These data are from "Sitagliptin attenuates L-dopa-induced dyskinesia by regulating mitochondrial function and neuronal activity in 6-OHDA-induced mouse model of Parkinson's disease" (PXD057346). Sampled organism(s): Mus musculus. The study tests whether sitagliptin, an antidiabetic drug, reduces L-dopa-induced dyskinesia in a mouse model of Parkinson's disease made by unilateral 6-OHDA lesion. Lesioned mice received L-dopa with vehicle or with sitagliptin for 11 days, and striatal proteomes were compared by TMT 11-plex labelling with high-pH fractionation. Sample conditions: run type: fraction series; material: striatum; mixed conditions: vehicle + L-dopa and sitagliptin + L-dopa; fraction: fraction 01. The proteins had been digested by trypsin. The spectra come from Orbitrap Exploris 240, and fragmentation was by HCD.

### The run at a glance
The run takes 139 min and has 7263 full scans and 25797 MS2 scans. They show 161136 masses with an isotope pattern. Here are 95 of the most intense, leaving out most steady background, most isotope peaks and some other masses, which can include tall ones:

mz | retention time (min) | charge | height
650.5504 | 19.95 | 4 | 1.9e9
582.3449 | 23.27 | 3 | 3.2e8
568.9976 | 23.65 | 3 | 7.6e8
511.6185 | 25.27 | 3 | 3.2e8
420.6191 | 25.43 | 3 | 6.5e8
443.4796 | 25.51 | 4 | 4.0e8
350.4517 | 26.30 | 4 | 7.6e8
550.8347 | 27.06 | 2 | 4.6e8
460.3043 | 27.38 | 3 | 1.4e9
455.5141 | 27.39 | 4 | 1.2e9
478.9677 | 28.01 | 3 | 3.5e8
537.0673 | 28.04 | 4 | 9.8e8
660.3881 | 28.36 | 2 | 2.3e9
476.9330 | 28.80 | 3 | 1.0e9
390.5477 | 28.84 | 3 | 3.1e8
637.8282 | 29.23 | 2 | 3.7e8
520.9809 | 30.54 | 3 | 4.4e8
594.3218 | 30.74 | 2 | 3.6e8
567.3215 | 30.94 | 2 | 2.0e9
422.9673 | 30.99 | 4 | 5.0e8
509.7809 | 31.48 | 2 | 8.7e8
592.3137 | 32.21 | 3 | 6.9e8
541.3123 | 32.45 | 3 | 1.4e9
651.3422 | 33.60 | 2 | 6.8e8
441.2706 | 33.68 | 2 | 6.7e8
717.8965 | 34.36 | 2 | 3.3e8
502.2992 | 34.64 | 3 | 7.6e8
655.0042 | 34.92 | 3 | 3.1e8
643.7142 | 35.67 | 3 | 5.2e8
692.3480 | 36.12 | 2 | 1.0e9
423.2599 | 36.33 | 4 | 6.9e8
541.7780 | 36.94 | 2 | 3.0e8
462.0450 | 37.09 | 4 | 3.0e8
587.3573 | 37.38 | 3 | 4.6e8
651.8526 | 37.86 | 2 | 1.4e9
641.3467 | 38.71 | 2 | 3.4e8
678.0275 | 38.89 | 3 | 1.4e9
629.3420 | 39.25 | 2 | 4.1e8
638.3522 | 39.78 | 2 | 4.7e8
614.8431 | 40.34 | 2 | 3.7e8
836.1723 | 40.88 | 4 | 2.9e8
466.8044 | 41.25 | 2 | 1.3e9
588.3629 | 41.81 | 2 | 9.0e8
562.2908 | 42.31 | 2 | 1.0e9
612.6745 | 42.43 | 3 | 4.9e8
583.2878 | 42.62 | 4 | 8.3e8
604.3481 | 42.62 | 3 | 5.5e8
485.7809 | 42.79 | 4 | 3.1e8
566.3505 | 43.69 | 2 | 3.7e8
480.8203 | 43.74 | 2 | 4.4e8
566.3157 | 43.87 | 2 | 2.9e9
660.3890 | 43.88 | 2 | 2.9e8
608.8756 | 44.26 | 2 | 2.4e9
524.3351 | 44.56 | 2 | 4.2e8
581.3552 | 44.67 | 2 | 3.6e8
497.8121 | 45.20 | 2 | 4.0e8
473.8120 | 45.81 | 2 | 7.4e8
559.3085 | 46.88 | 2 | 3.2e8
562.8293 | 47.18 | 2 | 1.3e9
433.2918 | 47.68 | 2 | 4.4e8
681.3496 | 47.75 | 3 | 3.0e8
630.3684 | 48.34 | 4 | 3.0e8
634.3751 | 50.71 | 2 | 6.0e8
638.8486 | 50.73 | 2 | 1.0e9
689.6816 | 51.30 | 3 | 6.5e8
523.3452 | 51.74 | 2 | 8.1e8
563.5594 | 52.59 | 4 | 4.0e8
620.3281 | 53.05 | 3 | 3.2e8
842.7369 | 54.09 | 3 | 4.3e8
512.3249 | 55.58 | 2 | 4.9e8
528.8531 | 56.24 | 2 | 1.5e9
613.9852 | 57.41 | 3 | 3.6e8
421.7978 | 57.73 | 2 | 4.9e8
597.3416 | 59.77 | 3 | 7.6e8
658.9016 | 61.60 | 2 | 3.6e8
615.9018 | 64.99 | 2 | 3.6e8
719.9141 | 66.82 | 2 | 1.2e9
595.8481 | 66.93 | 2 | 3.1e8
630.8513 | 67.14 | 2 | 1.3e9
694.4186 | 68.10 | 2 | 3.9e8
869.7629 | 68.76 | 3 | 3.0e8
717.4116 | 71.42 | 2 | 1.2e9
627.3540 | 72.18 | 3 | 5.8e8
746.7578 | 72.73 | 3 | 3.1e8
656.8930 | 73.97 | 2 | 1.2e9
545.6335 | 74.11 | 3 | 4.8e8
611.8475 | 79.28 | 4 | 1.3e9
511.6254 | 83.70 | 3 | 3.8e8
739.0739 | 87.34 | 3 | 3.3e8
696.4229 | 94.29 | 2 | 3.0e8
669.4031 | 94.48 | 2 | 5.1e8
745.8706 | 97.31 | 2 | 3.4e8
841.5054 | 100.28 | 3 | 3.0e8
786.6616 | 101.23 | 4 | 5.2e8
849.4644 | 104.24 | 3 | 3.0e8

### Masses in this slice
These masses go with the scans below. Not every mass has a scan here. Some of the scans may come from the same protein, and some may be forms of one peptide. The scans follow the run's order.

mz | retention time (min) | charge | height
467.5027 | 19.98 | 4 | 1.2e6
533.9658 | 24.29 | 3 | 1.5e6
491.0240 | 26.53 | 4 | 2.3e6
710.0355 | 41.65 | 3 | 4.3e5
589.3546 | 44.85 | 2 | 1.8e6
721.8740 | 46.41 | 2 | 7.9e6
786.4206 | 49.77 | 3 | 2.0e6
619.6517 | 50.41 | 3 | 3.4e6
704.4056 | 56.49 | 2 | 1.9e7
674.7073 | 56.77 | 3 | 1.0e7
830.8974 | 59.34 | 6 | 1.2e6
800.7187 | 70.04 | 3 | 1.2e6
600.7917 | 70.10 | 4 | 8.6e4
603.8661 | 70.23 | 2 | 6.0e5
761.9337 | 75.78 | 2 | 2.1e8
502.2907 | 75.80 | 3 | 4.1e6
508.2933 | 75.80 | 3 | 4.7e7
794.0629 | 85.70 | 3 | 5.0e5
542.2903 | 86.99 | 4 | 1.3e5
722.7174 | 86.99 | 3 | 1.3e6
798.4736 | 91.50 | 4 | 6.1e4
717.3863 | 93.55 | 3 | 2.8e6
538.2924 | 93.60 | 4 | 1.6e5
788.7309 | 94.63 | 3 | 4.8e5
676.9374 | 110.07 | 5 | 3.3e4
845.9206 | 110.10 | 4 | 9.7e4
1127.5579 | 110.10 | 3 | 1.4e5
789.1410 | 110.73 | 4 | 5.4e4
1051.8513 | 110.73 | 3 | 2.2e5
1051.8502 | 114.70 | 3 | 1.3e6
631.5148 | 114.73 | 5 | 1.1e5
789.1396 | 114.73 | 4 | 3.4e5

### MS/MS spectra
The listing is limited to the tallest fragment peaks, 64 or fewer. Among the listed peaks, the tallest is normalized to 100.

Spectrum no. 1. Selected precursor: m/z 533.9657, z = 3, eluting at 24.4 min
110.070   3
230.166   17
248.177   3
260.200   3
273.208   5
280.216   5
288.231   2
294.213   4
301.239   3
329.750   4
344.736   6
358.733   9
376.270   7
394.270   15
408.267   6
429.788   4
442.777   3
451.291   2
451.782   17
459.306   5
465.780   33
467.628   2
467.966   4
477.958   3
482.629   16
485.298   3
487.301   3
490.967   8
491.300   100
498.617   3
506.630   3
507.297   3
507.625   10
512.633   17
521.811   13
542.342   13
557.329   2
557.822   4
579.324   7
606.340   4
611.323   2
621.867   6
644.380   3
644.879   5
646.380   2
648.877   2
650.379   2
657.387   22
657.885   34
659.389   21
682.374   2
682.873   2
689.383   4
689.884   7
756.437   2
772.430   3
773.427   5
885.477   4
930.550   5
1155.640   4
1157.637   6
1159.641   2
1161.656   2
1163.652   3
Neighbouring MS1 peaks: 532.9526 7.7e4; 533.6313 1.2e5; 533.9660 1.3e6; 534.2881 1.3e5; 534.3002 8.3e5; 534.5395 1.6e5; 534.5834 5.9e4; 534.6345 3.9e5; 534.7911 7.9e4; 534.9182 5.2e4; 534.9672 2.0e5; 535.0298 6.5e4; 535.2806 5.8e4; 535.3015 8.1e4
Ions assigned:
- y1, 376.270
- b1^2+, 294.213
- b2^2+, 358.733
- b3^2+, 408.267
- b4, 930.550
- b4^2+, 465.780
- y2-CH4SO, 459.306
- y3-CH4SO, 606.340
- precursor-CH4SO^3+, 512.633
- cleaved tag, 230.166
Candidate sequences:
1. [+229.1629]-K[+229.1629]EVDM[+15.9949]M[+15.9949]K[+229.1629]: 90%
Source protein: N(G),N(G)-dimethylarginine dimethylaminohydrolase 1 (Ddah1, Q9CWS0)

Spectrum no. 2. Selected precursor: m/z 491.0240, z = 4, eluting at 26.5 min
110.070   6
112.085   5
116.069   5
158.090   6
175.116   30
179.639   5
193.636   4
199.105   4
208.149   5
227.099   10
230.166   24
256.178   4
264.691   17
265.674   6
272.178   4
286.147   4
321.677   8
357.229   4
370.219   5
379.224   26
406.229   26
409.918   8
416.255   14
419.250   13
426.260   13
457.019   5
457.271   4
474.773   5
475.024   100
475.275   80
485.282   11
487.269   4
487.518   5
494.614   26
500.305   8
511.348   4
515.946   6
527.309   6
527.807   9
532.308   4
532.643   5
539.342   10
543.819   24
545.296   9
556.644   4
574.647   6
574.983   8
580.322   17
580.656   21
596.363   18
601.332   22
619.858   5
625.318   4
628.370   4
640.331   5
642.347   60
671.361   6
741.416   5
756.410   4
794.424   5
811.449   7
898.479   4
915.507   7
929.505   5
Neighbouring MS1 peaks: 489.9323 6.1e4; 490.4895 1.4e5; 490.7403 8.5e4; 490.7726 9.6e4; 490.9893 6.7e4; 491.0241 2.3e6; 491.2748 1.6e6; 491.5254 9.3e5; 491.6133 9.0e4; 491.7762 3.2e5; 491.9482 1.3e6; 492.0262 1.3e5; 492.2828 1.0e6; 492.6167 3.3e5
Ions assigned:
- y1, 175.116
- y3, 416.255
- y4, 545.296
- y5, 642.347
- y5^2+, 321.677
- y6^2+, 500.305
- y7^2+, 543.819
- y8^2+, 601.332
- b1^2+, 193.636
- b10^3+, 515.946
- y1-NH3, 158.090
- y2-NH3, 286.147
- y5-NH3, 625.318
- b2-NH3, 426.260
- b3-NH3, 539.342
- b4-NH3, 596.363
- b6-CH4SO, 811.449
- b7-CH4SO, 898.479
- precursor-CH4SO^4+, 475.024
- imm(R-NH3), 112.085
- cleaved tag, 230.166
- precursor-CH4SO^4+ isotope, 475.275
Candidate sequences:
1. [+229.1629]-RGLGM[+15.9949]DSK[+229.1629]PELQR: 99%
Source protein: Actin-associated protein FAM107A (Fam107a, Q78TU8)

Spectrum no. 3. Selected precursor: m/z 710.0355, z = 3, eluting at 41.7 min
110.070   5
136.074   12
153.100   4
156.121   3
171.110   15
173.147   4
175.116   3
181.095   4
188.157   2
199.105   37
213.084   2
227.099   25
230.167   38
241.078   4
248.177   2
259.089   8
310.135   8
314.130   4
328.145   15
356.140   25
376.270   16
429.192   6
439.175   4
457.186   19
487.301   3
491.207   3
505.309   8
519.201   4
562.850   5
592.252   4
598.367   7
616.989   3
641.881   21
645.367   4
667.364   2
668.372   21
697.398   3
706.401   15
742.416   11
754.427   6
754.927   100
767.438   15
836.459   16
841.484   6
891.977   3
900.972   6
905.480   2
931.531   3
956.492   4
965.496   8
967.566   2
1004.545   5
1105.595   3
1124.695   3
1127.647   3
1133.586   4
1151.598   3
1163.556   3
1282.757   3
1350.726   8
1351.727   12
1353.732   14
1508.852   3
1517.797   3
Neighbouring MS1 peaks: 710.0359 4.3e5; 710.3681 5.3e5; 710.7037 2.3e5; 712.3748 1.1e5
Ions assigned:
- y1, 376.270
- y2, 505.309
- y3, 668.372
- y4, 767.438
- y5, 1124.695
- y5^2+, 562.850
- y6^2+, 598.367
- y7, 1282.757
- y7^2+, 641.881
- y8^2+, 706.401
- y9, 1508.852
- y9^2+, 754.927
- y10^2+, 836.459
- y11^2+, 900.972
- y12^2+, 965.496
- b2, 199.105
- b3, 328.145
- b4, 457.186
- y2-H2O, 487.301
- y8-H2O^2+, 697.398
- y11-H2O^2+, 891.977
- y12-H2O^2+, 956.492
- b2-H2O, 181.095
- b3-H2O, 310.135
- b4-H2O, 439.175
- a2, 171.110
- a4, 429.192
- int PE, 227.099
- int EE-H2O, 241.078
- int EE, 259.089
- int PES, 314.130
- int PEE, 356.140
- int PEEY, 519.201
- int ESAK[+229.1629], 645.367
- int PESAK[+229.1629], 742.416
- int PESAK[+229.1629]V, 841.484
- imm(Y), 136.074
- cleaved tag, 230.167
Candidate sequences:
1. TPEEYPESAK[+229.1629]VYEK[+229.1629]: 99%
Source protein: N(G),N(G)-dimethylarginine dimethylaminohydrolase 1 (Ddah1, Q9CWS0)

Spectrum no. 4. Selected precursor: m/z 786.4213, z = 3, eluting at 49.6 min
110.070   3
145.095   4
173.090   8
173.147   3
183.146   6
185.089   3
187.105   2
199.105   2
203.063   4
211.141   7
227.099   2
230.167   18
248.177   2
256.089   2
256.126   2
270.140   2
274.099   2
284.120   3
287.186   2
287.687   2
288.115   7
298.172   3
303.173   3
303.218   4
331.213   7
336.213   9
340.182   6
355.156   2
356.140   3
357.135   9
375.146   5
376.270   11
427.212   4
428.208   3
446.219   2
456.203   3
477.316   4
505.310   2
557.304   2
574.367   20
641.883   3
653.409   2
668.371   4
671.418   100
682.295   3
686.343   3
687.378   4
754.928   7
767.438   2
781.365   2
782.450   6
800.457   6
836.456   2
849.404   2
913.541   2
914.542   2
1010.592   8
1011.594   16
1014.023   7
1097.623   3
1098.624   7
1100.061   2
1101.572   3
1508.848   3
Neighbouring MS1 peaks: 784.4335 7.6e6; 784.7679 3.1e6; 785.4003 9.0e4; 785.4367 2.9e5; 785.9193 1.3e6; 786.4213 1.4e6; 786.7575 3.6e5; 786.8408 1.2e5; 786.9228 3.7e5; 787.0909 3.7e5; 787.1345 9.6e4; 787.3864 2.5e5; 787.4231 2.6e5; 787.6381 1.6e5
Compared with scan 3, this peptide measures about 229.16 Da heavier. Recurring here: that scan's y1, y2, y3, y4, y7^2+, y9, y9^2+ and y10^2+. Moved by the same mass: that scan's b3 to 557.304, b4 to 686.343.
Ions assigned:
- y1, 376.270
- y2, 505.310
- y3, 668.371
- y4, 767.438
- y7^2+, 641.883
- y9, 1508.848
- y9^2+, 754.928
- y10^2+, 836.456
- y13^2+, 1014.023
- b1, 331.213
- b3, 557.304
- b4, 686.343
- b5, 849.404
- a1, 303.218
- cleaved tag, 230.167
Candidate sequences:
1. [+229.1629]-TPEEYPESAK[+229.1629]VYEK[+229.1629]: 99%
Source protein: N(G),N(G)-dimethylarginine dimethylaminohydrolase 1 (Ddah1, Q9CWS0)

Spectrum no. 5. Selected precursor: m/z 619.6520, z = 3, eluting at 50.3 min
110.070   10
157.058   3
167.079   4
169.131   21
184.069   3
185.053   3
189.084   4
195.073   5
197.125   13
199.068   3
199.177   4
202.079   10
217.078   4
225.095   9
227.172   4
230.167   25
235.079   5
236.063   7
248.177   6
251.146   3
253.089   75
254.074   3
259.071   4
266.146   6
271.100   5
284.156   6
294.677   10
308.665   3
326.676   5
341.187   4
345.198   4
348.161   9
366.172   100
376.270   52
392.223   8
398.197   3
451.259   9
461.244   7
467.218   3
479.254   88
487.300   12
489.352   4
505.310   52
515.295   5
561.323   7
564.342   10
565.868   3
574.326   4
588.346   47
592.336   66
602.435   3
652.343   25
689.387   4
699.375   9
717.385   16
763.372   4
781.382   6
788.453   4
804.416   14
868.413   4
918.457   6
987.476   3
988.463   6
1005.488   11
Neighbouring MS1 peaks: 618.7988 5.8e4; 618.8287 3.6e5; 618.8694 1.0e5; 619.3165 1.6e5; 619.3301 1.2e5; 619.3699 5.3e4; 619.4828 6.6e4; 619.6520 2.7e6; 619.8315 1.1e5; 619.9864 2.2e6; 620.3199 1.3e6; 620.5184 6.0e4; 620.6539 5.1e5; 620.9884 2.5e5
Ions assigned:
- y1, 376.270
- y2, 505.310
- y3, 652.343
- y3^2+, 326.676
- y4, 781.382
- y5, 868.413
- b2, 253.089
- b3, 366.172
- b4, 479.254
- b5, 592.336
- b6, 689.387
- b6^2+, 345.198
- b7, 788.453
- y2-H2O, 487.300
- y3-CH4SO, 588.346
- y3-CH4SO^2+, 294.677
- y4-CH4SO, 717.385
- y4-H2O, 763.372
- y5-CH4SO, 804.416
- y6-CH4SO, 918.457
- y7-CH4SO, 1005.488
- b2-H2O, 235.079
- b3-H2O, 348.161
- b4-H2O, 461.244
- b5-H2O, 574.326
- a2, 225.095
- a4, 451.259
- a5, 564.342
- int PV-CO, 169.131
- int SN-H2O, 184.069
- int SE-CO, 189.084
- int PV, 197.125
- int SE-H2O, 199.068
- int LL-CO, 199.177
- int SN, 202.079
- int SE, 217.078
- int LL, 227.172
- int HL, 251.146
- int PVS-H2O, 266.146
- int PVS, 284.156
- int PVSN, 398.197
- imm(H), 110.070
- cleaved tag, 230.167
Candidate sequences:
1. DHLLIPVSNSEM[+15.9949]EK[+229.1629]: 99%
Source protein: N(G),N(G)-dimethylarginine dimethylaminohydrolase 1 (Ddah1, Q9CWS0)

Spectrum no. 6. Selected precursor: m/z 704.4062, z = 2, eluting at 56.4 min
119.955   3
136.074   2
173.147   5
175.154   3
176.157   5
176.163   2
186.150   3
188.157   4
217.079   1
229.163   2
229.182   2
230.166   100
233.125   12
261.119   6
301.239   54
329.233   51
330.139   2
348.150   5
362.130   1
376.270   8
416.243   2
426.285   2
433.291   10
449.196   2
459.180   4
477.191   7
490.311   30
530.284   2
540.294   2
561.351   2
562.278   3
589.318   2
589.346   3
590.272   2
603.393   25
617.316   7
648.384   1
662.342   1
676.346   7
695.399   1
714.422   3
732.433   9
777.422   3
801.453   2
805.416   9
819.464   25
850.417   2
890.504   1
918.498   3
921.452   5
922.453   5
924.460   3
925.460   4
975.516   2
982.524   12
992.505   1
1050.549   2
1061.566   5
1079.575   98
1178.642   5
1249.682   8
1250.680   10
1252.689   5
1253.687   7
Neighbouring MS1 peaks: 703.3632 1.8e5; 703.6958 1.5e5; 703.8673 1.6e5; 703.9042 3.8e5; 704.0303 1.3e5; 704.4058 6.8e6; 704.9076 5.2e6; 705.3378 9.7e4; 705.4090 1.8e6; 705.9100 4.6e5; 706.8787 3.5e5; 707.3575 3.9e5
Ions assigned:
- y1, 376.270
- y2, 433.291
- y3, 490.311
- y4, 603.393
- y5, 732.433
- y6, 819.464
- y7, 982.524
- y8, 1079.575
- y8^2+, 540.294
- b1, 329.233
- b2, 426.285
- b3, 589.346
- b5, 805.416
- b6, 918.498
- b7, 975.516
- y5-H2O, 714.422
- y6-H2O, 801.453
- y8-H2O, 1061.566
- a1, 301.239
- a3, 561.351
- a5, 777.422
- a6, 890.504
- precursor-H2O^2+, 695.399
- int SE, 217.079
- int PY-CO, 233.125
- int PY, 261.119
- int PYS-H2O, 330.139
- int PYS, 348.150
- int PYSE, 477.191
- int PYSEL, 590.272
- imm(Y), 136.074
- cleaved tag, 230.166
Candidate sequences:
1. [+229.1629]-VPYSELGGK[+229.1629]: 99%
Source protein: Synaptotagmin-1 (Syt1, P46096)

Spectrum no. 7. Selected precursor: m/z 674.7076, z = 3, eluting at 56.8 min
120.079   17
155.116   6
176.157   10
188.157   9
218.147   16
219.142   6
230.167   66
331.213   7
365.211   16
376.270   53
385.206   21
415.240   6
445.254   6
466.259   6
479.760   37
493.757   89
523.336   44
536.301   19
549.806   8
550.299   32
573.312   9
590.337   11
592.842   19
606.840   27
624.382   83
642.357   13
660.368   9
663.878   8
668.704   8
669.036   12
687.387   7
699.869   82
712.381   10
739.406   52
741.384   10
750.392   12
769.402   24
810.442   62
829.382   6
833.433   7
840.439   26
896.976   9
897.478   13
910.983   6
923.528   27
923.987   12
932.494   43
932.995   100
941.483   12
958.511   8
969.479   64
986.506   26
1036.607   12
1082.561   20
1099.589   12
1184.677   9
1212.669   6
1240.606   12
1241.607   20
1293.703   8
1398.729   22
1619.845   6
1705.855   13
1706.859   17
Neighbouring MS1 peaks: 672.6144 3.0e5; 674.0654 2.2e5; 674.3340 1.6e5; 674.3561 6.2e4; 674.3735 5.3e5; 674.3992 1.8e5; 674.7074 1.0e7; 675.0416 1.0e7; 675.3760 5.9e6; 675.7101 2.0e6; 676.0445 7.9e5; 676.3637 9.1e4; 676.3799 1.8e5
Ions assigned:
- y1, 376.270
- y2, 523.336
- y3, 624.382
- y4, 739.406
- y5, 810.442
- y6, 923.528
- y7, 1036.607
- y10, 1293.703
- b1, 331.213
- b2, 445.254
- b3, 573.312
- b4^2+, 365.211
- b7, 986.506
- b7^2+, 493.757
- b8, 1099.589
- b8^2+, 550.299
- b9, 1212.669
- b9^2+, 606.840
- b10^2+, 642.357
- b11, 1398.729
- b11^2+, 699.869
- b12^2+, 750.392
- b4-NH3, 712.381
- b5-NH3, 769.402
- b5-NH3^2+, 385.206
- b6-NH3, 840.439
- b7-NH3, 969.479
- b8-NH3, 1082.561
- b12-H2O^2+, 741.384
- a7, 958.511
- a9, 1184.677
- precursor-H2O^3+, 668.704
- precursor-NH3^3+, 669.036
- imm(F), 120.079
- cleaved tag, 230.167
Candidate sequences:
1. [+229.1629]-TNQRGAEILADTFK[+229.1629]: 99%
Source protein: N(G),N(G)-dimethylarginine dimethylaminohydrolase 1 (Ddah1, Q9CWS0)

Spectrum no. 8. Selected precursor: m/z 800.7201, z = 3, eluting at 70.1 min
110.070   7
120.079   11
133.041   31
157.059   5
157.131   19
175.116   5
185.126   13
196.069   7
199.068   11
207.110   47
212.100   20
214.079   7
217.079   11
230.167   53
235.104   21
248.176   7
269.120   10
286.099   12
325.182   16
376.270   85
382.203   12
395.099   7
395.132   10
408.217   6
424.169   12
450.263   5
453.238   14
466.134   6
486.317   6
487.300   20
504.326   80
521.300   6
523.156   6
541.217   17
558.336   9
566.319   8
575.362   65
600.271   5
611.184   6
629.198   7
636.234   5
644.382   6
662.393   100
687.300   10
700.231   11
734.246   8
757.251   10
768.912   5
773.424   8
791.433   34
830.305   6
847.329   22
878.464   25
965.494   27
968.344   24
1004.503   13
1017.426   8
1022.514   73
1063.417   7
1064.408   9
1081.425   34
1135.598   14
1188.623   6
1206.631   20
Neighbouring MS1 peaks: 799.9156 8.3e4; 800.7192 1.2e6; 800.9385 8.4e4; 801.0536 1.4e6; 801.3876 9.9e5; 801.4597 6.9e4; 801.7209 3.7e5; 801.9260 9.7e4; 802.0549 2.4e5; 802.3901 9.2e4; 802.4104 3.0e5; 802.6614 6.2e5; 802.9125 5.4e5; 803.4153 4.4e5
Ions assigned:
- y1, 376.270
- y2, 504.326
- y3, 575.362
- y4, 662.393
- y5, 791.433
- y6, 878.464
- y7, 965.494
- y8, 1022.514
- y9, 1135.598
- y10, 1206.631
- b2, 235.104
- b3, 395.132
- b5, 629.198
- b6, 700.231
- b7, 757.251
- b9, 968.344
- b10, 1081.425
- y2-H2O, 486.317
- y2-NH3, 487.300
- y3-NH3, 558.336
- y4-H2O, 644.382
- y5-H2O, 773.424
- y8-H2O, 1004.503
- y10-H2O, 1188.623
- b5-H2O, 611.184
- b6-CH4SO, 636.234
- b10-CH4SO, 1017.426
- b10-H2O, 1063.417
- b10-NH3, 1064.408
- a2, 207.110
- int IA-CO, 157.131
- int IA, 185.126
- int SE-H2O, 199.068
- int PN, 212.100
- int SE, 217.079
- int GPN, 269.120
- int PNL, 325.182
- int GPNL, 382.203
- int C[+57.0215]SM[+15.9949], 395.099
- int C[+57.0215]SM[+15.9949]A, 466.134
- imm(F), 120.079
- imm(C(cam)), 133.041
- cleaved tag, 230.167
Candidate sequences:
1. SFC[+57.0215]SM[+15.9949]AGPNLIAIGSSESAQK[+229.1629]: 99%
Source protein: N(G),N(G)-dimethylarginine dimethylaminohydrolase 1 (Ddah1, Q9CWS0)

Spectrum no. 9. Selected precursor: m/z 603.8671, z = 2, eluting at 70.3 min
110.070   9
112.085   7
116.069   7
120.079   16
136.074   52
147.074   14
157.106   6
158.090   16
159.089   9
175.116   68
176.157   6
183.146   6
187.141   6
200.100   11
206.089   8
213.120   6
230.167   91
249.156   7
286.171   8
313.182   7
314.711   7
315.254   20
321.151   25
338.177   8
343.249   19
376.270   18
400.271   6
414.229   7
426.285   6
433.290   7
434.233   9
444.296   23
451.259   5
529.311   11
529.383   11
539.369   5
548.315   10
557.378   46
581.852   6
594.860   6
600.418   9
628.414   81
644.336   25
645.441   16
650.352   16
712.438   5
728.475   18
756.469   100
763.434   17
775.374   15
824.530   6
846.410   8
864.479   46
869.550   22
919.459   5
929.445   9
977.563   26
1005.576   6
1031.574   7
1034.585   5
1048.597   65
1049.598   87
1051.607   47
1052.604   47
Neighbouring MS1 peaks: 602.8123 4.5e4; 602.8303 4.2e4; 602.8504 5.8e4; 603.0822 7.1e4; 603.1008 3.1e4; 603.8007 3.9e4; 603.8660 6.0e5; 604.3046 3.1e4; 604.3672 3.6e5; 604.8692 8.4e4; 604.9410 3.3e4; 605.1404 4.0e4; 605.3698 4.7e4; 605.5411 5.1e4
Ions assigned:
- y1, 175.116
- y2, 338.177
- y3, 451.259
- y5, 650.352
- y6, 763.434
- y7, 864.479
- b1, 343.249
- b2, 444.296
- b3, 557.378
- b4, 628.414
- b5, 756.469
- b6, 869.550
- y1-H2O, 157.106
- y1-NH3, 158.090
- y2-NH3, 321.151
- y3-NH3, 434.233
- b2-H2O, 426.285
- b3-H2O, 539.369
- a1, 315.254
- a3, 529.383
- a4, 600.418
- a5, 728.475
- precursor-H2O^2+, 594.860
- int AQ, 200.100
- int TLA, 286.171
- int LAQ, 313.182
- int TLAQ, 414.229
- imm(R-NH3), 112.085
- imm(Y), 136.074
- cleaved tag, 230.167
Candidate sequences:
1. [+229.1629]-LTLAQLYR: 99%
Source protein: Pleckstrin homology domain-containing family G member 5 (Plekhg5, Q66T02)

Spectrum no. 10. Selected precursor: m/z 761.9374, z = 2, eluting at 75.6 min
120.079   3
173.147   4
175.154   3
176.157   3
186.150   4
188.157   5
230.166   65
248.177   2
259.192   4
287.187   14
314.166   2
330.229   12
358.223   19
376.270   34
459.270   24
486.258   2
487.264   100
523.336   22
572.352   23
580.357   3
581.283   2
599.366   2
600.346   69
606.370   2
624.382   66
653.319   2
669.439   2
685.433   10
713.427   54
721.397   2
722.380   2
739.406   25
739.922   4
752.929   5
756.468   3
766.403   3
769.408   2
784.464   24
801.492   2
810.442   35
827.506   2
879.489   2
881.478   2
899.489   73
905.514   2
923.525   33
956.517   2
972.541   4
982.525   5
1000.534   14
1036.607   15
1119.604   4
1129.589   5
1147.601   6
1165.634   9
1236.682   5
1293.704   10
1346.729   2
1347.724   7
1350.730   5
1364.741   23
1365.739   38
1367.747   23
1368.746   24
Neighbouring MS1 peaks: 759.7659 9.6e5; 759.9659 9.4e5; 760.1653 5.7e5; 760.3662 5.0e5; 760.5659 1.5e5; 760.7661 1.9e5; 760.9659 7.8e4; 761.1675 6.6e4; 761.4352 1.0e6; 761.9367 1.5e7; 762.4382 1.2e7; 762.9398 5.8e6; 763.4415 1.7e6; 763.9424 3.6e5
Compared with scan 7, this peptide measures about 499.24 Da lighter. Recurring here: that scan's y1, y2, y3, y4, y5, y6 and y7. Moved by the same mass: scan 7's b7 to 487.264 (b3 here), b8 to 600.346 (b4 here), b9 to 713.427 (b5 here), b11 to 899.489 (b7 here).
Ions assigned:
- y1, 376.270
- y2, 523.336
- y3, 624.382
- y4, 739.406
- y5, 810.442
- y6, 923.525
- y7, 1036.607
- y9, 1236.682
- b1, 287.187
- b2, 358.223
- b3, 487.264
- b4, 600.346
- b5, 713.427
- b6, 784.464
- b7, 899.489
- b8, 1000.534
- b9, 1147.601
- y3-H2O, 606.370
- y4-H2O, 721.397
- y4-NH3, 722.380
- y6-H2O, 905.514
- b7-H2O, 881.478
- b8-H2O, 982.525
- b9-H2O, 1129.589
- a1, 259.192
- a2, 330.229
- a3, 459.270
- a4, 572.352
- a5, 685.433
- a6, 756.468
- a8, 972.541
- a9, 1119.604
- precursor-H2O^2+, 752.929
- int AEI, 314.166
- imm(F), 120.079
- cleaved tag, 230.166
Candidate sequences:
1. [+229.1629]-GAEILADTFK[+229.1629]: 99%
Source protein: N(G),N(G)-dimethylarginine dimethylaminohydrolase 1 (Ddah1, Q9CWS0)

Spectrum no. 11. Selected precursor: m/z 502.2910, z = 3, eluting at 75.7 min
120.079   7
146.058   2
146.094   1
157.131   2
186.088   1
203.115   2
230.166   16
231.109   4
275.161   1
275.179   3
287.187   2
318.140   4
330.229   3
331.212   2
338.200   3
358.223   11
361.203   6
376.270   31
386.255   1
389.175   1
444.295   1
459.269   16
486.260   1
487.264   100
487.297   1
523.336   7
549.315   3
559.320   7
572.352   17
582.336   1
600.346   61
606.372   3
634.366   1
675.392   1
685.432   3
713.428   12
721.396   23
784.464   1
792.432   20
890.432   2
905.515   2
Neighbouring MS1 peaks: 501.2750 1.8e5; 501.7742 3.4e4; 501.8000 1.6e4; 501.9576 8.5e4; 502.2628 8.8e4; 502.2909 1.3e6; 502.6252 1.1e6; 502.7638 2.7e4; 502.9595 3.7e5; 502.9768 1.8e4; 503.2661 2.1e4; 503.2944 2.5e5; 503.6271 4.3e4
Compared with scan 10, the neutral mass is about 18.01 Da lighter. Recurring here: that scan's b1, b2, b3, b4, b5, b6, y1 and y2. Moved by the same mass: that scan's y3 to 606.372, y4 to 721.396, y5 to 792.432, y6 to 905.515.
Ions assigned:
- y1, 376.270
- y2, 523.336
- y3, 606.372
- y4, 721.396
- y4^2+, 361.203
- y5, 792.432
- y6, 905.515
- b1, 287.187
- b2, 358.223
- b3, 487.264
- b4, 600.346
- b5, 713.428
- b6, 784.464
- b4-H2O, 582.336
- a2, 330.229
- a3, 459.269
- a4, 572.352
- a5, 685.432
- int T[-18.0106]F-CO, 203.115
- int T[-18.0106]F, 231.109
- imm(F), 120.079
- cleaved tag, 230.166
Candidate sequences:
1. [+229.1629]-GAEILADT[-18.0106]FK[+229.1629]: 75%
2. [+229.1629]-GAEILAD[-18.0106]TFK[+229.1629]: 15%
The peaks do not settle the modification site.
Source protein: N(G),N(G)-dimethylarginine dimethylaminohydrolase 1 (Ddah1, Q9CWS0)

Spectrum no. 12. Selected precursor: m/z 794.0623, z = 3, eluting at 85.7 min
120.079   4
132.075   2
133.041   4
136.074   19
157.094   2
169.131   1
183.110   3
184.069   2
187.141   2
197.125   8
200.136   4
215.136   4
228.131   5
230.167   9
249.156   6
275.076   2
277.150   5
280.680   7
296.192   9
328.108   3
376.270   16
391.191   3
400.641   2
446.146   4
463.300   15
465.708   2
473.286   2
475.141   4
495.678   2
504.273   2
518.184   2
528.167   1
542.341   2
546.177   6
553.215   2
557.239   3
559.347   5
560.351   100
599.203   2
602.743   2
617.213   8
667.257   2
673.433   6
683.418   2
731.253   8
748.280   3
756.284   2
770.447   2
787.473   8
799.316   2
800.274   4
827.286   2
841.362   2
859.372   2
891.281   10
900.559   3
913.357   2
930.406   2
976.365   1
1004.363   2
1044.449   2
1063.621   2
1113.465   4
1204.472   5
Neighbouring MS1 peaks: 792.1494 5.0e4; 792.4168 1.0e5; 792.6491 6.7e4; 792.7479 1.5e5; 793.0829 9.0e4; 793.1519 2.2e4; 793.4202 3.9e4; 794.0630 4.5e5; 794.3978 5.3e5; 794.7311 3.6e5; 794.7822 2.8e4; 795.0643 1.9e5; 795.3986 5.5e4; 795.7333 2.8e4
Ions assigned:
- y1, 376.270
- y2, 463.300
- y3, 560.351
- y3^2+, 280.680
- y4, 673.433
- y5, 787.473
- y6, 900.559
- y7, 1063.621
- b2, 215.136
- b8, 859.372
- b9, 930.406
- b10, 1044.449
- b11, 1204.472
- y3-H2O, 542.341
- y5-NH3, 770.447
- b2-H2O, 197.125
- b3-H2O, 296.192
- b8-H2O, 841.362
- a2, 187.141
- int LN-CO, 200.136
- int LN, 228.131
- int IY-CO, 249.156
- int NC[+57.0215], 275.076
- int IY, 277.150
- int PDD, 328.108
- int YLN, 391.191
- int PDDM[+15.9949], 475.141
- int IYLN, 504.273
- int PDDM[+15.9949]A, 546.177
- int PDDM[+15.9949]AA, 617.213
- imm(C(cam)), 133.041
- imm(Y), 136.074
- cleaved tag, 230.167
Candidate sequences:
1. LTVPDDM[+15.9949]AANC[+57.0215]IYLNIPSK[+229.1629]: 98%
Source protein: N(G),N(G)-dimethylarginine dimethylaminohydrolase 1 (Ddah1, Q9CWS0)

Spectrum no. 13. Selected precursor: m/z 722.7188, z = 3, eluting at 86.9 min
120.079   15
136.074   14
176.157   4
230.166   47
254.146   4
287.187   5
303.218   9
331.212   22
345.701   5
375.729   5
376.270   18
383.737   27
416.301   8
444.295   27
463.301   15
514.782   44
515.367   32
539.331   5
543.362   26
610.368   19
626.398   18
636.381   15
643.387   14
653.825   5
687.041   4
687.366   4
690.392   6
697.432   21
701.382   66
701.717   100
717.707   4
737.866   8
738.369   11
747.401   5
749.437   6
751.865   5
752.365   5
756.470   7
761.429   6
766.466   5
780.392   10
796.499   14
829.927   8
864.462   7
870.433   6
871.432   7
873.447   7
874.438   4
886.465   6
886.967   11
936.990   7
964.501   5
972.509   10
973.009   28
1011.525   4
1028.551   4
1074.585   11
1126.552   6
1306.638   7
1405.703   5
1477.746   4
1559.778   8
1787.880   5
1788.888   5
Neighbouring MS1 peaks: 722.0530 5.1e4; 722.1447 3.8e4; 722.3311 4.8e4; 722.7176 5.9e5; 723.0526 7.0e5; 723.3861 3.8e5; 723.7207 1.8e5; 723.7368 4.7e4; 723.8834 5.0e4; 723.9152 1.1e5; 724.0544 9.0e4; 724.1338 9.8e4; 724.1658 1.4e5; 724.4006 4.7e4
Ions assigned:
- y1, 376.270
- y2, 463.301
- y3, 610.368
- y4, 766.466
- y4^2+, 383.737
- y6, 1028.551
- y6^2+, 514.782
- y8, 1306.638
- y8^2+, 653.825
- y9, 1405.703
- b1, 331.212
- b2, 444.295
- b3, 543.362
- b4, 690.392
- b5, 761.429
- y4-NH3, 749.437
- y5-NH3, 864.462
- y6-NH3, 1011.525
- y7-NH3, 1126.552
- y11-CH4SO, 1559.778
- b4-CH4SO, 626.398
- b5-CH4SO, 697.432
- b6-CH4SO, 796.499
- b8-CH4SO, 1074.585
- a1, 303.218
- a2, 416.301
- a3, 515.367
- precursor-CH4SO^3+, 701.382
- imm(F), 120.079
- imm(Y), 136.074
- cleaved tag, 230.166
- precursor-CH4SO^3+ isotope, 701.717
Candidate sequences:
1. [+229.1629]-TLVM[+15.9949]AVYDFDRFSK[+229.1629]: 99%
Source protein: Synaptotagmin-1 (Syt1, P46096)

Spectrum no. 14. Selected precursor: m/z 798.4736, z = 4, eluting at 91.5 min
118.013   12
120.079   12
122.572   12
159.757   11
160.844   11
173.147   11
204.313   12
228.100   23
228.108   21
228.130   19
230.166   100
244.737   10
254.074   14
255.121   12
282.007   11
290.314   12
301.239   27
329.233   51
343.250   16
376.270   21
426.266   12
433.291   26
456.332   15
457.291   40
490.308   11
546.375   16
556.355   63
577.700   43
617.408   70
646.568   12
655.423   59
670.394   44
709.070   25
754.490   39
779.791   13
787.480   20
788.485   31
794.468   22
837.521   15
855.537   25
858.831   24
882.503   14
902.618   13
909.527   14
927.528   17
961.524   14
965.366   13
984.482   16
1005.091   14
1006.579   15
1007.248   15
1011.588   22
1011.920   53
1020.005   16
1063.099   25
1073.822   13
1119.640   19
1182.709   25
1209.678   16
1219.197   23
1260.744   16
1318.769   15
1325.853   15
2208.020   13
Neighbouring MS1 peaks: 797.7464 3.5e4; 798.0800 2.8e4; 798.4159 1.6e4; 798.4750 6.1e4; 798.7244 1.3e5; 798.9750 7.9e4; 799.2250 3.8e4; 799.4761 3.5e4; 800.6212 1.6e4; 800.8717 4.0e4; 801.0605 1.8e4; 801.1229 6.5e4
Ions assigned:
- y1, 376.270
- y2, 433.291
- y3, 546.375
- y4, 617.408
- y8, 1260.744
- y10^3+, 577.700
- y12^2+, 1005.091
- y12^3+, 670.394
- y16^2+, 1219.197
- b1, 329.233
- b2, 457.291
- b3, 556.355
- b4, 655.423
- b5, 754.490
- b6, 855.537
- b9, 1182.709
- b12^2+, 909.527
- b17^3+, 858.831
- b18^3+, 882.503
- b6-H2O, 837.521
- a1, 301.239
- int QV, 228.130
- int QVVV, 426.266
- cleaved tag, 230.166
Candidate sequences:
1. [+229.1629]-VQVVVTVLDYDK[+229.1629]IGK[+229.1629]NDAIGK[+229.1629]: 99%
Source protein: Synaptotagmin-1 (Syt1, P46096)

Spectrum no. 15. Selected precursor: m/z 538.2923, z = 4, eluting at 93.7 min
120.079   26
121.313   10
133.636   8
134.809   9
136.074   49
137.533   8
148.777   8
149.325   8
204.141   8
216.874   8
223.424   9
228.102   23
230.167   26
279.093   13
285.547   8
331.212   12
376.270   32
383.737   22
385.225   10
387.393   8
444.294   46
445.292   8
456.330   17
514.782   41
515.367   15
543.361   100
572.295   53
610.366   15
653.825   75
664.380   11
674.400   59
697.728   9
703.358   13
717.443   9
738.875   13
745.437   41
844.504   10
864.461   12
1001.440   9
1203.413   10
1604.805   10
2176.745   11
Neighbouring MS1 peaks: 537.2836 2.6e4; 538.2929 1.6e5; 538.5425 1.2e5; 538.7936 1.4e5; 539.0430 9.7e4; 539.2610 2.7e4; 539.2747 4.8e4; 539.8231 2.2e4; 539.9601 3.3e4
Against scan 13, the neutral mass is about 15.99 Da lighter. Shared peaks include scan 13's b1, b2, b3, y1, y3, y4^2+, y6^2+ and y8^2+. Moved by the same mass: that scan's b4 to 674.400, b5 to 745.437.
Ions assigned:
- y1, 376.270
- y3, 610.366
- y4^2+, 383.737
- y6^2+, 514.782
- y7^2+, 572.295
- y8^2+, 653.825
- y9^2+, 703.358
- y10^2+, 738.875
- b1, 331.212
- b2, 444.294
- b3, 543.361
- b4, 674.400
- b5, 745.437
- b6, 844.504
- y2-H2O, 445.292
- y5-NH3, 864.461
- a3, 515.367
- a5, 717.443
- int YD, 279.093
- imm(F), 120.079
- imm(Y), 136.074
- cleaved tag, 230.167
Candidate sequences:
1. [+229.1629]-TLVMAVYDFDRFSK[+229.1629]: 99%
Source protein: Synaptotagmin-1 (Syt1, P46096)

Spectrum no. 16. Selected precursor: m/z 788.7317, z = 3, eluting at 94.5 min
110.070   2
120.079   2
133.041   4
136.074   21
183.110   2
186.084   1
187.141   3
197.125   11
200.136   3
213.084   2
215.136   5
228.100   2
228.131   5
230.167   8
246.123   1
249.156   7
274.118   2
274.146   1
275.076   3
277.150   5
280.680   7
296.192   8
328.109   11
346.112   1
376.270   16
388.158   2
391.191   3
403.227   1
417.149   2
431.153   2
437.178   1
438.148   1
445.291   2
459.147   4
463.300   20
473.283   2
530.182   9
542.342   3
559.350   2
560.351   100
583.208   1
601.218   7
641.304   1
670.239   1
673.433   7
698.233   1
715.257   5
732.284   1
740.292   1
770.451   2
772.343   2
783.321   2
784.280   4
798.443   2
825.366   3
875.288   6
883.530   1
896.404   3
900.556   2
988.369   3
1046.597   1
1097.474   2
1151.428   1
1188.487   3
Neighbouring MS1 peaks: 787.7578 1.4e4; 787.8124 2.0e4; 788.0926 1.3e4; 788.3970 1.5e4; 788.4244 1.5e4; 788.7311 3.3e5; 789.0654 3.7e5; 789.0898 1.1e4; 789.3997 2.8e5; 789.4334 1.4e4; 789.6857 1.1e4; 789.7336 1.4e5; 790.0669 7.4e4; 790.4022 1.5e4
Compared with scan 12, this peptide measures about 15.99 Da lighter. Shared peaks include scan 12's b2, y1, y2, y3, y3^2+, y4 and y6. Shifted by that mass: that scan's b11 to 1188.487.
Ions assigned:
- y1, 376.270
- y2, 463.300
- y3, 560.351
- y3^2+, 280.680
- y4, 673.433
- y6, 900.556
- b2, 215.136
- b6, 641.304
- b7, 772.343
- b11, 1188.487
- y2-H2O, 445.291
- y3-H2O, 542.342
- y5-NH3, 770.451
- y6-NH3, 883.530
- y7-NH3, 1046.597
- b2-H2O, 197.125
- b3-H2O, 296.192
- b8-H2O, 825.366
- b9-H2O, 896.404
- a2, 187.141
- int AN, 186.084
- int LN-CO, 200.136
- int PD, 213.084
- int LN, 228.131
- int C[+57.0215]I-CO, 246.123
- int IY-CO, 249.156
- int C[+57.0215]I, 274.118
- int NC[+57.0215], 275.076
- int IY, 277.150
- int PDD, 328.109
- int ANC[+57.0215], 346.112
- int NC[+57.0215]I, 388.158
- int YLN, 391.191
- int AANC[+57.0215], 417.149
- int C[+57.0215]IY, 437.178
- int PDDM, 459.147
- int PDDMA, 530.182
- int PDDMAA, 601.218
- imm(C(cam)), 133.041
- imm(Y), 136.074
- cleaved tag, 230.167
Candidate sequences:
1. LTVPDDMAANC[+57.0215]IYLNIPSK[+229.1629]: 99%
Source protein: N(G),N(G)-dimethylarginine dimethylaminohydrolase 1 (Ddah1, Q9CWS0)

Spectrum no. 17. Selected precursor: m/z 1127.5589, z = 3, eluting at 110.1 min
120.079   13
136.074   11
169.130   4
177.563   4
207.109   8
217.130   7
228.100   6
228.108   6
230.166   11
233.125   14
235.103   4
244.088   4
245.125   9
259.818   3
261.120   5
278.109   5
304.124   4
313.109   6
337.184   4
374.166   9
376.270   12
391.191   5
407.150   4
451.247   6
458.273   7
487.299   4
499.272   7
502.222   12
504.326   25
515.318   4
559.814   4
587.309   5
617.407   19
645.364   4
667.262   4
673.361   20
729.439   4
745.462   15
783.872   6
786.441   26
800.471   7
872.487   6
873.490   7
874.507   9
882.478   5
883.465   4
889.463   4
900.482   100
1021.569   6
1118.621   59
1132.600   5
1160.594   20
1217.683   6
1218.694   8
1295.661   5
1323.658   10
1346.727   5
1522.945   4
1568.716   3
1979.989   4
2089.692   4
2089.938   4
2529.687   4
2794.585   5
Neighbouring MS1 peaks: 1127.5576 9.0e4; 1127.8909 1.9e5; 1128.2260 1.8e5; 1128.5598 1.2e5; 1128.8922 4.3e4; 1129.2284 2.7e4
Ions assigned:
- y1, 376.270
- y2, 504.326
- y3, 617.407
- y4, 745.462
- y5, 874.507
- y6, 1021.569
- y7, 1118.621
- y7^2+, 559.814
- y8, 1217.683
- y9, 1346.727
- b1, 458.273
- b3, 673.361
- b3^2+, 337.184
- b4, 786.441
- b5, 900.482
- b6^2+, 499.272
- b7, 1160.594
- b8, 1323.658
- b10^2+, 783.872
- y2-NH3, 487.299
- b5-H2O, 882.478
- b5-NH3, 883.465
- a3, 645.364
- a5, 872.487
- a7, 1132.600
- a8, 1295.661
- int SF-CO, 207.109
- int PF-CO, 217.130
- int PY-CO, 233.125
- int SF, 235.103
- int NE, 244.088
- int PF, 245.125
- int PY, 261.120
- int YN, 278.109
- int PFE, 374.166
- int YNE, 407.150
- int PFEQ, 502.222
- int PYYNE, 667.262
- imm(F), 120.079
- imm(Y), 136.074
- cleaved tag, 230.166
- a5 isotope, 873.490
- y8 isotope, 1218.694
Candidate sequences:
1. [+229.1629]-K[+100.0160]NTLNPYYNESFSFEVPFEQIQK[+229.1629]: 90%
Source protein: Synaptotagmin-1 (Syt1, P46096)

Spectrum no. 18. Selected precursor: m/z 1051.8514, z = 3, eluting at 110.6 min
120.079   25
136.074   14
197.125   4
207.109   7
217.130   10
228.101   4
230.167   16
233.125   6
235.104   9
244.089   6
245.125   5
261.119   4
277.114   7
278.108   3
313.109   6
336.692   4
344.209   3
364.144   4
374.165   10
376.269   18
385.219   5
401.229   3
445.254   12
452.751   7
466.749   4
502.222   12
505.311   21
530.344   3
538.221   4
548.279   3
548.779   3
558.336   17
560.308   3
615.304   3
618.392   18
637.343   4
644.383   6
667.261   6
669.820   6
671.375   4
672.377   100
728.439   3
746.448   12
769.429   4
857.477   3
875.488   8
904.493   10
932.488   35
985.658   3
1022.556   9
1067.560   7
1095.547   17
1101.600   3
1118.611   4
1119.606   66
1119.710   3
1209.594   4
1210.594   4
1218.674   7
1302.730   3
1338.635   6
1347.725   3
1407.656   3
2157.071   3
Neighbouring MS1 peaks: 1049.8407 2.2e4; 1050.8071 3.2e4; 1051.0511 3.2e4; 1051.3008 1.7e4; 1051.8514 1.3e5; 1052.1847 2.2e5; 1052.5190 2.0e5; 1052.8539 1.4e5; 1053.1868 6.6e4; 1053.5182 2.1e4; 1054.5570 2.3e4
Ions assigned:
- y1, 376.269
- y2, 505.311
- y3, 618.392
- y4, 746.448
- y5, 875.488
- y6, 1022.556
- y7, 1119.606
- y7^2+, 560.308
- y8, 1218.674
- y9, 1347.725
- b1, 344.209
- b2, 445.254
- b3, 558.336
- b4, 672.377
- b5, 769.429
- b6, 932.488
- b7, 1095.547
- b8, 1209.594
- b9, 1338.635
- y4-H2O, 728.439
- y5-H2O, 857.477
- y7-H2O, 1101.600
- b10-H2O, 1407.656
- a3, 530.344
- a4, 644.383
- a6, 904.493
- a7, 1067.560
- int VP, 197.125
- int SF-CO, 207.109
- int PF-CO, 217.130
- int PY-CO, 233.125
- int SF, 235.104
- int NE, 244.089
- int PF, 245.125
- int PY, 261.119
- int FE, 277.114
- int YN, 278.108
- int ESF, 364.144
- int PFE, 374.165
- int PFEQ, 502.222
- int NPYY, 538.221
- int PFEQI, 615.304
- int PYYNE, 667.261
- imm(F), 120.079
- imm(Y), 136.074
- cleaved tag, 230.167
- b8 isotope, 1210.594
Candidate sequences:
1. [+229.1629]-NTLNPYYNESFSFEVPFEQIQ[+0.9840]K[+229.1629]: 99%
Source protein: Synaptotagmin-1 (Syt1, P46096)

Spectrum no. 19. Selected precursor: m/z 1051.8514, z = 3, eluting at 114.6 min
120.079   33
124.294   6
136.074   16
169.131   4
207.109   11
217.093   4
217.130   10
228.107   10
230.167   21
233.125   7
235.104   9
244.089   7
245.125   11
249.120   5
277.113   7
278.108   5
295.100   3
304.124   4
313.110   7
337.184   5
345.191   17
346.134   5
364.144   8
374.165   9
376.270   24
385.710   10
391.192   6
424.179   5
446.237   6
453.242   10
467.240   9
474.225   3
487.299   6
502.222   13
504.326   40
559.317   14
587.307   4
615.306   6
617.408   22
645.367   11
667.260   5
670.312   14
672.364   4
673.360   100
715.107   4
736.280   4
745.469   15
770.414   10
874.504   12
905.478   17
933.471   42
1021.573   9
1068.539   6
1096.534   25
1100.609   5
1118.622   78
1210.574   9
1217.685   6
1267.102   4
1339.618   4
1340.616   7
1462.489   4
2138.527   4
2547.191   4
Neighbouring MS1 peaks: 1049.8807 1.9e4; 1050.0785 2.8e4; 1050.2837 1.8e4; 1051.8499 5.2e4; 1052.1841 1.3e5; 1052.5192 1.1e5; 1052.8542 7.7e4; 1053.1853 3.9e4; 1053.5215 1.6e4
Relative to scan 17, the neutral mass is about 227.12 Da lighter. Recurring here: scan 17's y1, y2, y3, y4, y5, y6, y7 and y8. Moved by the same mass: scan 17's b3 to 446.237 (b2 here), b4 to 559.317 (b3 here), b5 to 673.360 (b4 here), b7 to 933.471 (b6 here), b8 to 1096.534 (b7 here).
Ions assigned:
- y1, 376.270
- y2, 504.326
- y3, 617.408
- y4, 745.469
- y5, 874.504
- y6, 1021.573
- y7, 1118.622
- y8, 1217.685
- b1, 345.191
- b2, 446.237
- b3, 559.317
- b4, 673.360
- b5, 770.414
- b6, 933.471
- b7, 1096.534
- b8, 1210.574
- b9, 1339.618
- y2-NH3, 487.299
- y7-H2O, 1100.609
- a4, 645.367
- a6, 905.478
- a7, 1068.539
- int SF-CO, 207.109
- int SF-H2O, 217.093
- int PF-CO, 217.130
- int SF, 235.104
- int NE, 244.089
- int PF, 245.125
- int FE-CO, 249.120
- int FE, 277.113
- int YN, 278.108
- int ESF-H2O, 346.134
- int ESF, 364.144
- int PFE, 374.165
- int PYY, 424.179
- int PFEQ, 502.222
- int PFEQI, 615.306
- int PYYNE, 667.260
- imm(F), 120.079
- imm(Y), 136.074
- cleaved tag, 230.167
Candidate sequences:
1. [+229.1629]-N[+0.9840]TLNPYYNESFSFEVPFEQIQK[+229.1629]: 99%
Source protein: Synaptotagmin-1 (Syt1, P46096)

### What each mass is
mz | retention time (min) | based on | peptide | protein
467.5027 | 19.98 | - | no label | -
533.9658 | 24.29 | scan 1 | [+229.1629]-K[+229.1629]EVDM[+15.9949]M[+15.9949]K[+229.1629] | Ddah1
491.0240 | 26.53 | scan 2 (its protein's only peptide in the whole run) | [+229.1629]-RGLGM[+15.9949]DSK[+229.1629]PELQR | Fam107a (rests on one peptide)
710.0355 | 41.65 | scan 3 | TPEEYPESAK[+229.1629]VYEK[+229.1629] | Ddah1
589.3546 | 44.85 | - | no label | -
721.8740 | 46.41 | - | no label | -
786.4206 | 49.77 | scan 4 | [+229.1629]-TPEEYPESAK[+229.1629]VYEK[+229.1629] | Ddah1
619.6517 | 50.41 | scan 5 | DHLLIPVSNSEM[+15.9949]EK[+229.1629] | Ddah1
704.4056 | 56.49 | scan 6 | [+229.1629]-VPYSELGGK[+229.1629] | Syt1
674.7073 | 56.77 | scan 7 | [+229.1629]-TNQRGAEILADTFK[+229.1629] | Ddah1
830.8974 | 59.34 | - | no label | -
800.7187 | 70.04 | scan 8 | SFC[+57.0215]SM[+15.9949]AGPNLIAIGSSESAQK[+229.1629] | Ddah1
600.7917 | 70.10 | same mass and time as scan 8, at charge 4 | SFC[+57.0215]SM[+15.9949]AGPNLIAIGSSESAQK[+229.1629] | Ddah1
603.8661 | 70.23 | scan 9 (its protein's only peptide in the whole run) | [+229.1629]-LTLAQLYR | Plekhg5 (rests on one peptide)
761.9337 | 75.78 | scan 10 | [+229.1629]-GAEILADTFK[+229.1629] | Ddah1
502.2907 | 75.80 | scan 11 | [+229.1629]-GAEILADT[-18.0106]FK[+229.1629] (site uncertain) | Ddah1
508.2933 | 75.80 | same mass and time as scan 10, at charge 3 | [+229.1629]-GAEILADTFK[+229.1629] | Ddah1
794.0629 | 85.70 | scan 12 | LTVPDDM[+15.9949]AANC[+57.0215]IYLNIPSK[+229.1629] | Ddah1
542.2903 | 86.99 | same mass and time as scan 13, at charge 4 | [+229.1629]-TLVM[+15.9949]AVYDFDRFSK[+229.1629] | Syt1
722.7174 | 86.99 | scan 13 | [+229.1629]-TLVM[+15.9949]AVYDFDRFSK[+229.1629] | Syt1
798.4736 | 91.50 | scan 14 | [+229.1629]-VQVVVTVLDYDK[+229.1629]IGK[+229.1629]NDAIGK[+229.1629] | Syt1
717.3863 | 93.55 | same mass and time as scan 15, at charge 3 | [+229.1629]-TLVMAVYDFDRFSK[+229.1629] | Syt1
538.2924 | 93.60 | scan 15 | [+229.1629]-TLVMAVYDFDRFSK[+229.1629] | Syt1
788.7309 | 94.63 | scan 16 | LTVPDDMAANC[+57.0215]IYLNIPSK[+229.1629] | Ddah1
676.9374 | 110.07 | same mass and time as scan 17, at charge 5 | [+229.1629]-K[+100.0160]NTLNPYYNESFSFEVPFEQIQK[+229.1629] | Syt1
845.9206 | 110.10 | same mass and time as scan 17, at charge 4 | [+229.1629]-K[+100.0160]NTLNPYYNESFSFEVPFEQIQK[+229.1629] | Syt1
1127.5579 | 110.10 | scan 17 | [+229.1629]-K[+100.0160]NTLNPYYNESFSFEVPFEQIQK[+229.1629] | Syt1
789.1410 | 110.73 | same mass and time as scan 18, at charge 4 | [+229.1629]-NTLNPYYNESFSFEVPFEQIQ[+0.9840]K[+229.1629] | Syt1
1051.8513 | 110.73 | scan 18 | [+229.1629]-NTLNPYYNESFSFEVPFEQIQ[+0.9840]K[+229.1629] | Syt1
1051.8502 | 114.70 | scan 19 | [+229.1629]-N[+0.9840]TLNPYYNESFSFEVPFEQIQK[+229.1629] | Syt1
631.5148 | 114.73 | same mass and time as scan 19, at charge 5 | [+229.1629]-N[+0.9840]TLNPYYNESFSFEVPFEQIQK[+229.1629] | Syt1
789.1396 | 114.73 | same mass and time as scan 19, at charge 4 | [+229.1629]-N[+0.9840]TLNPYYNESFSFEVPFEQIQK[+229.1629] | Syt1

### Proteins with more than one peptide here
- Scans 1, 3, 4, 5, 7, 8, 10, 11, 12 and 16: 7 peptides of N(G),N(G)-dimethylarginine dimethylaminohydrolase 1 (Ddah1, Q9CWS0). These scans cover residues 100-106, 146-159, 176-196, 212-230, 238-251 and 254-267 of its 285 residues.
- Scans 6, 13, 14, 15, 17, 18 and 19: 5 peptides of Synaptotagmin-1 (Syt1, P46096). These scans cover residues 214-236 and 332-375 of its 421 residues.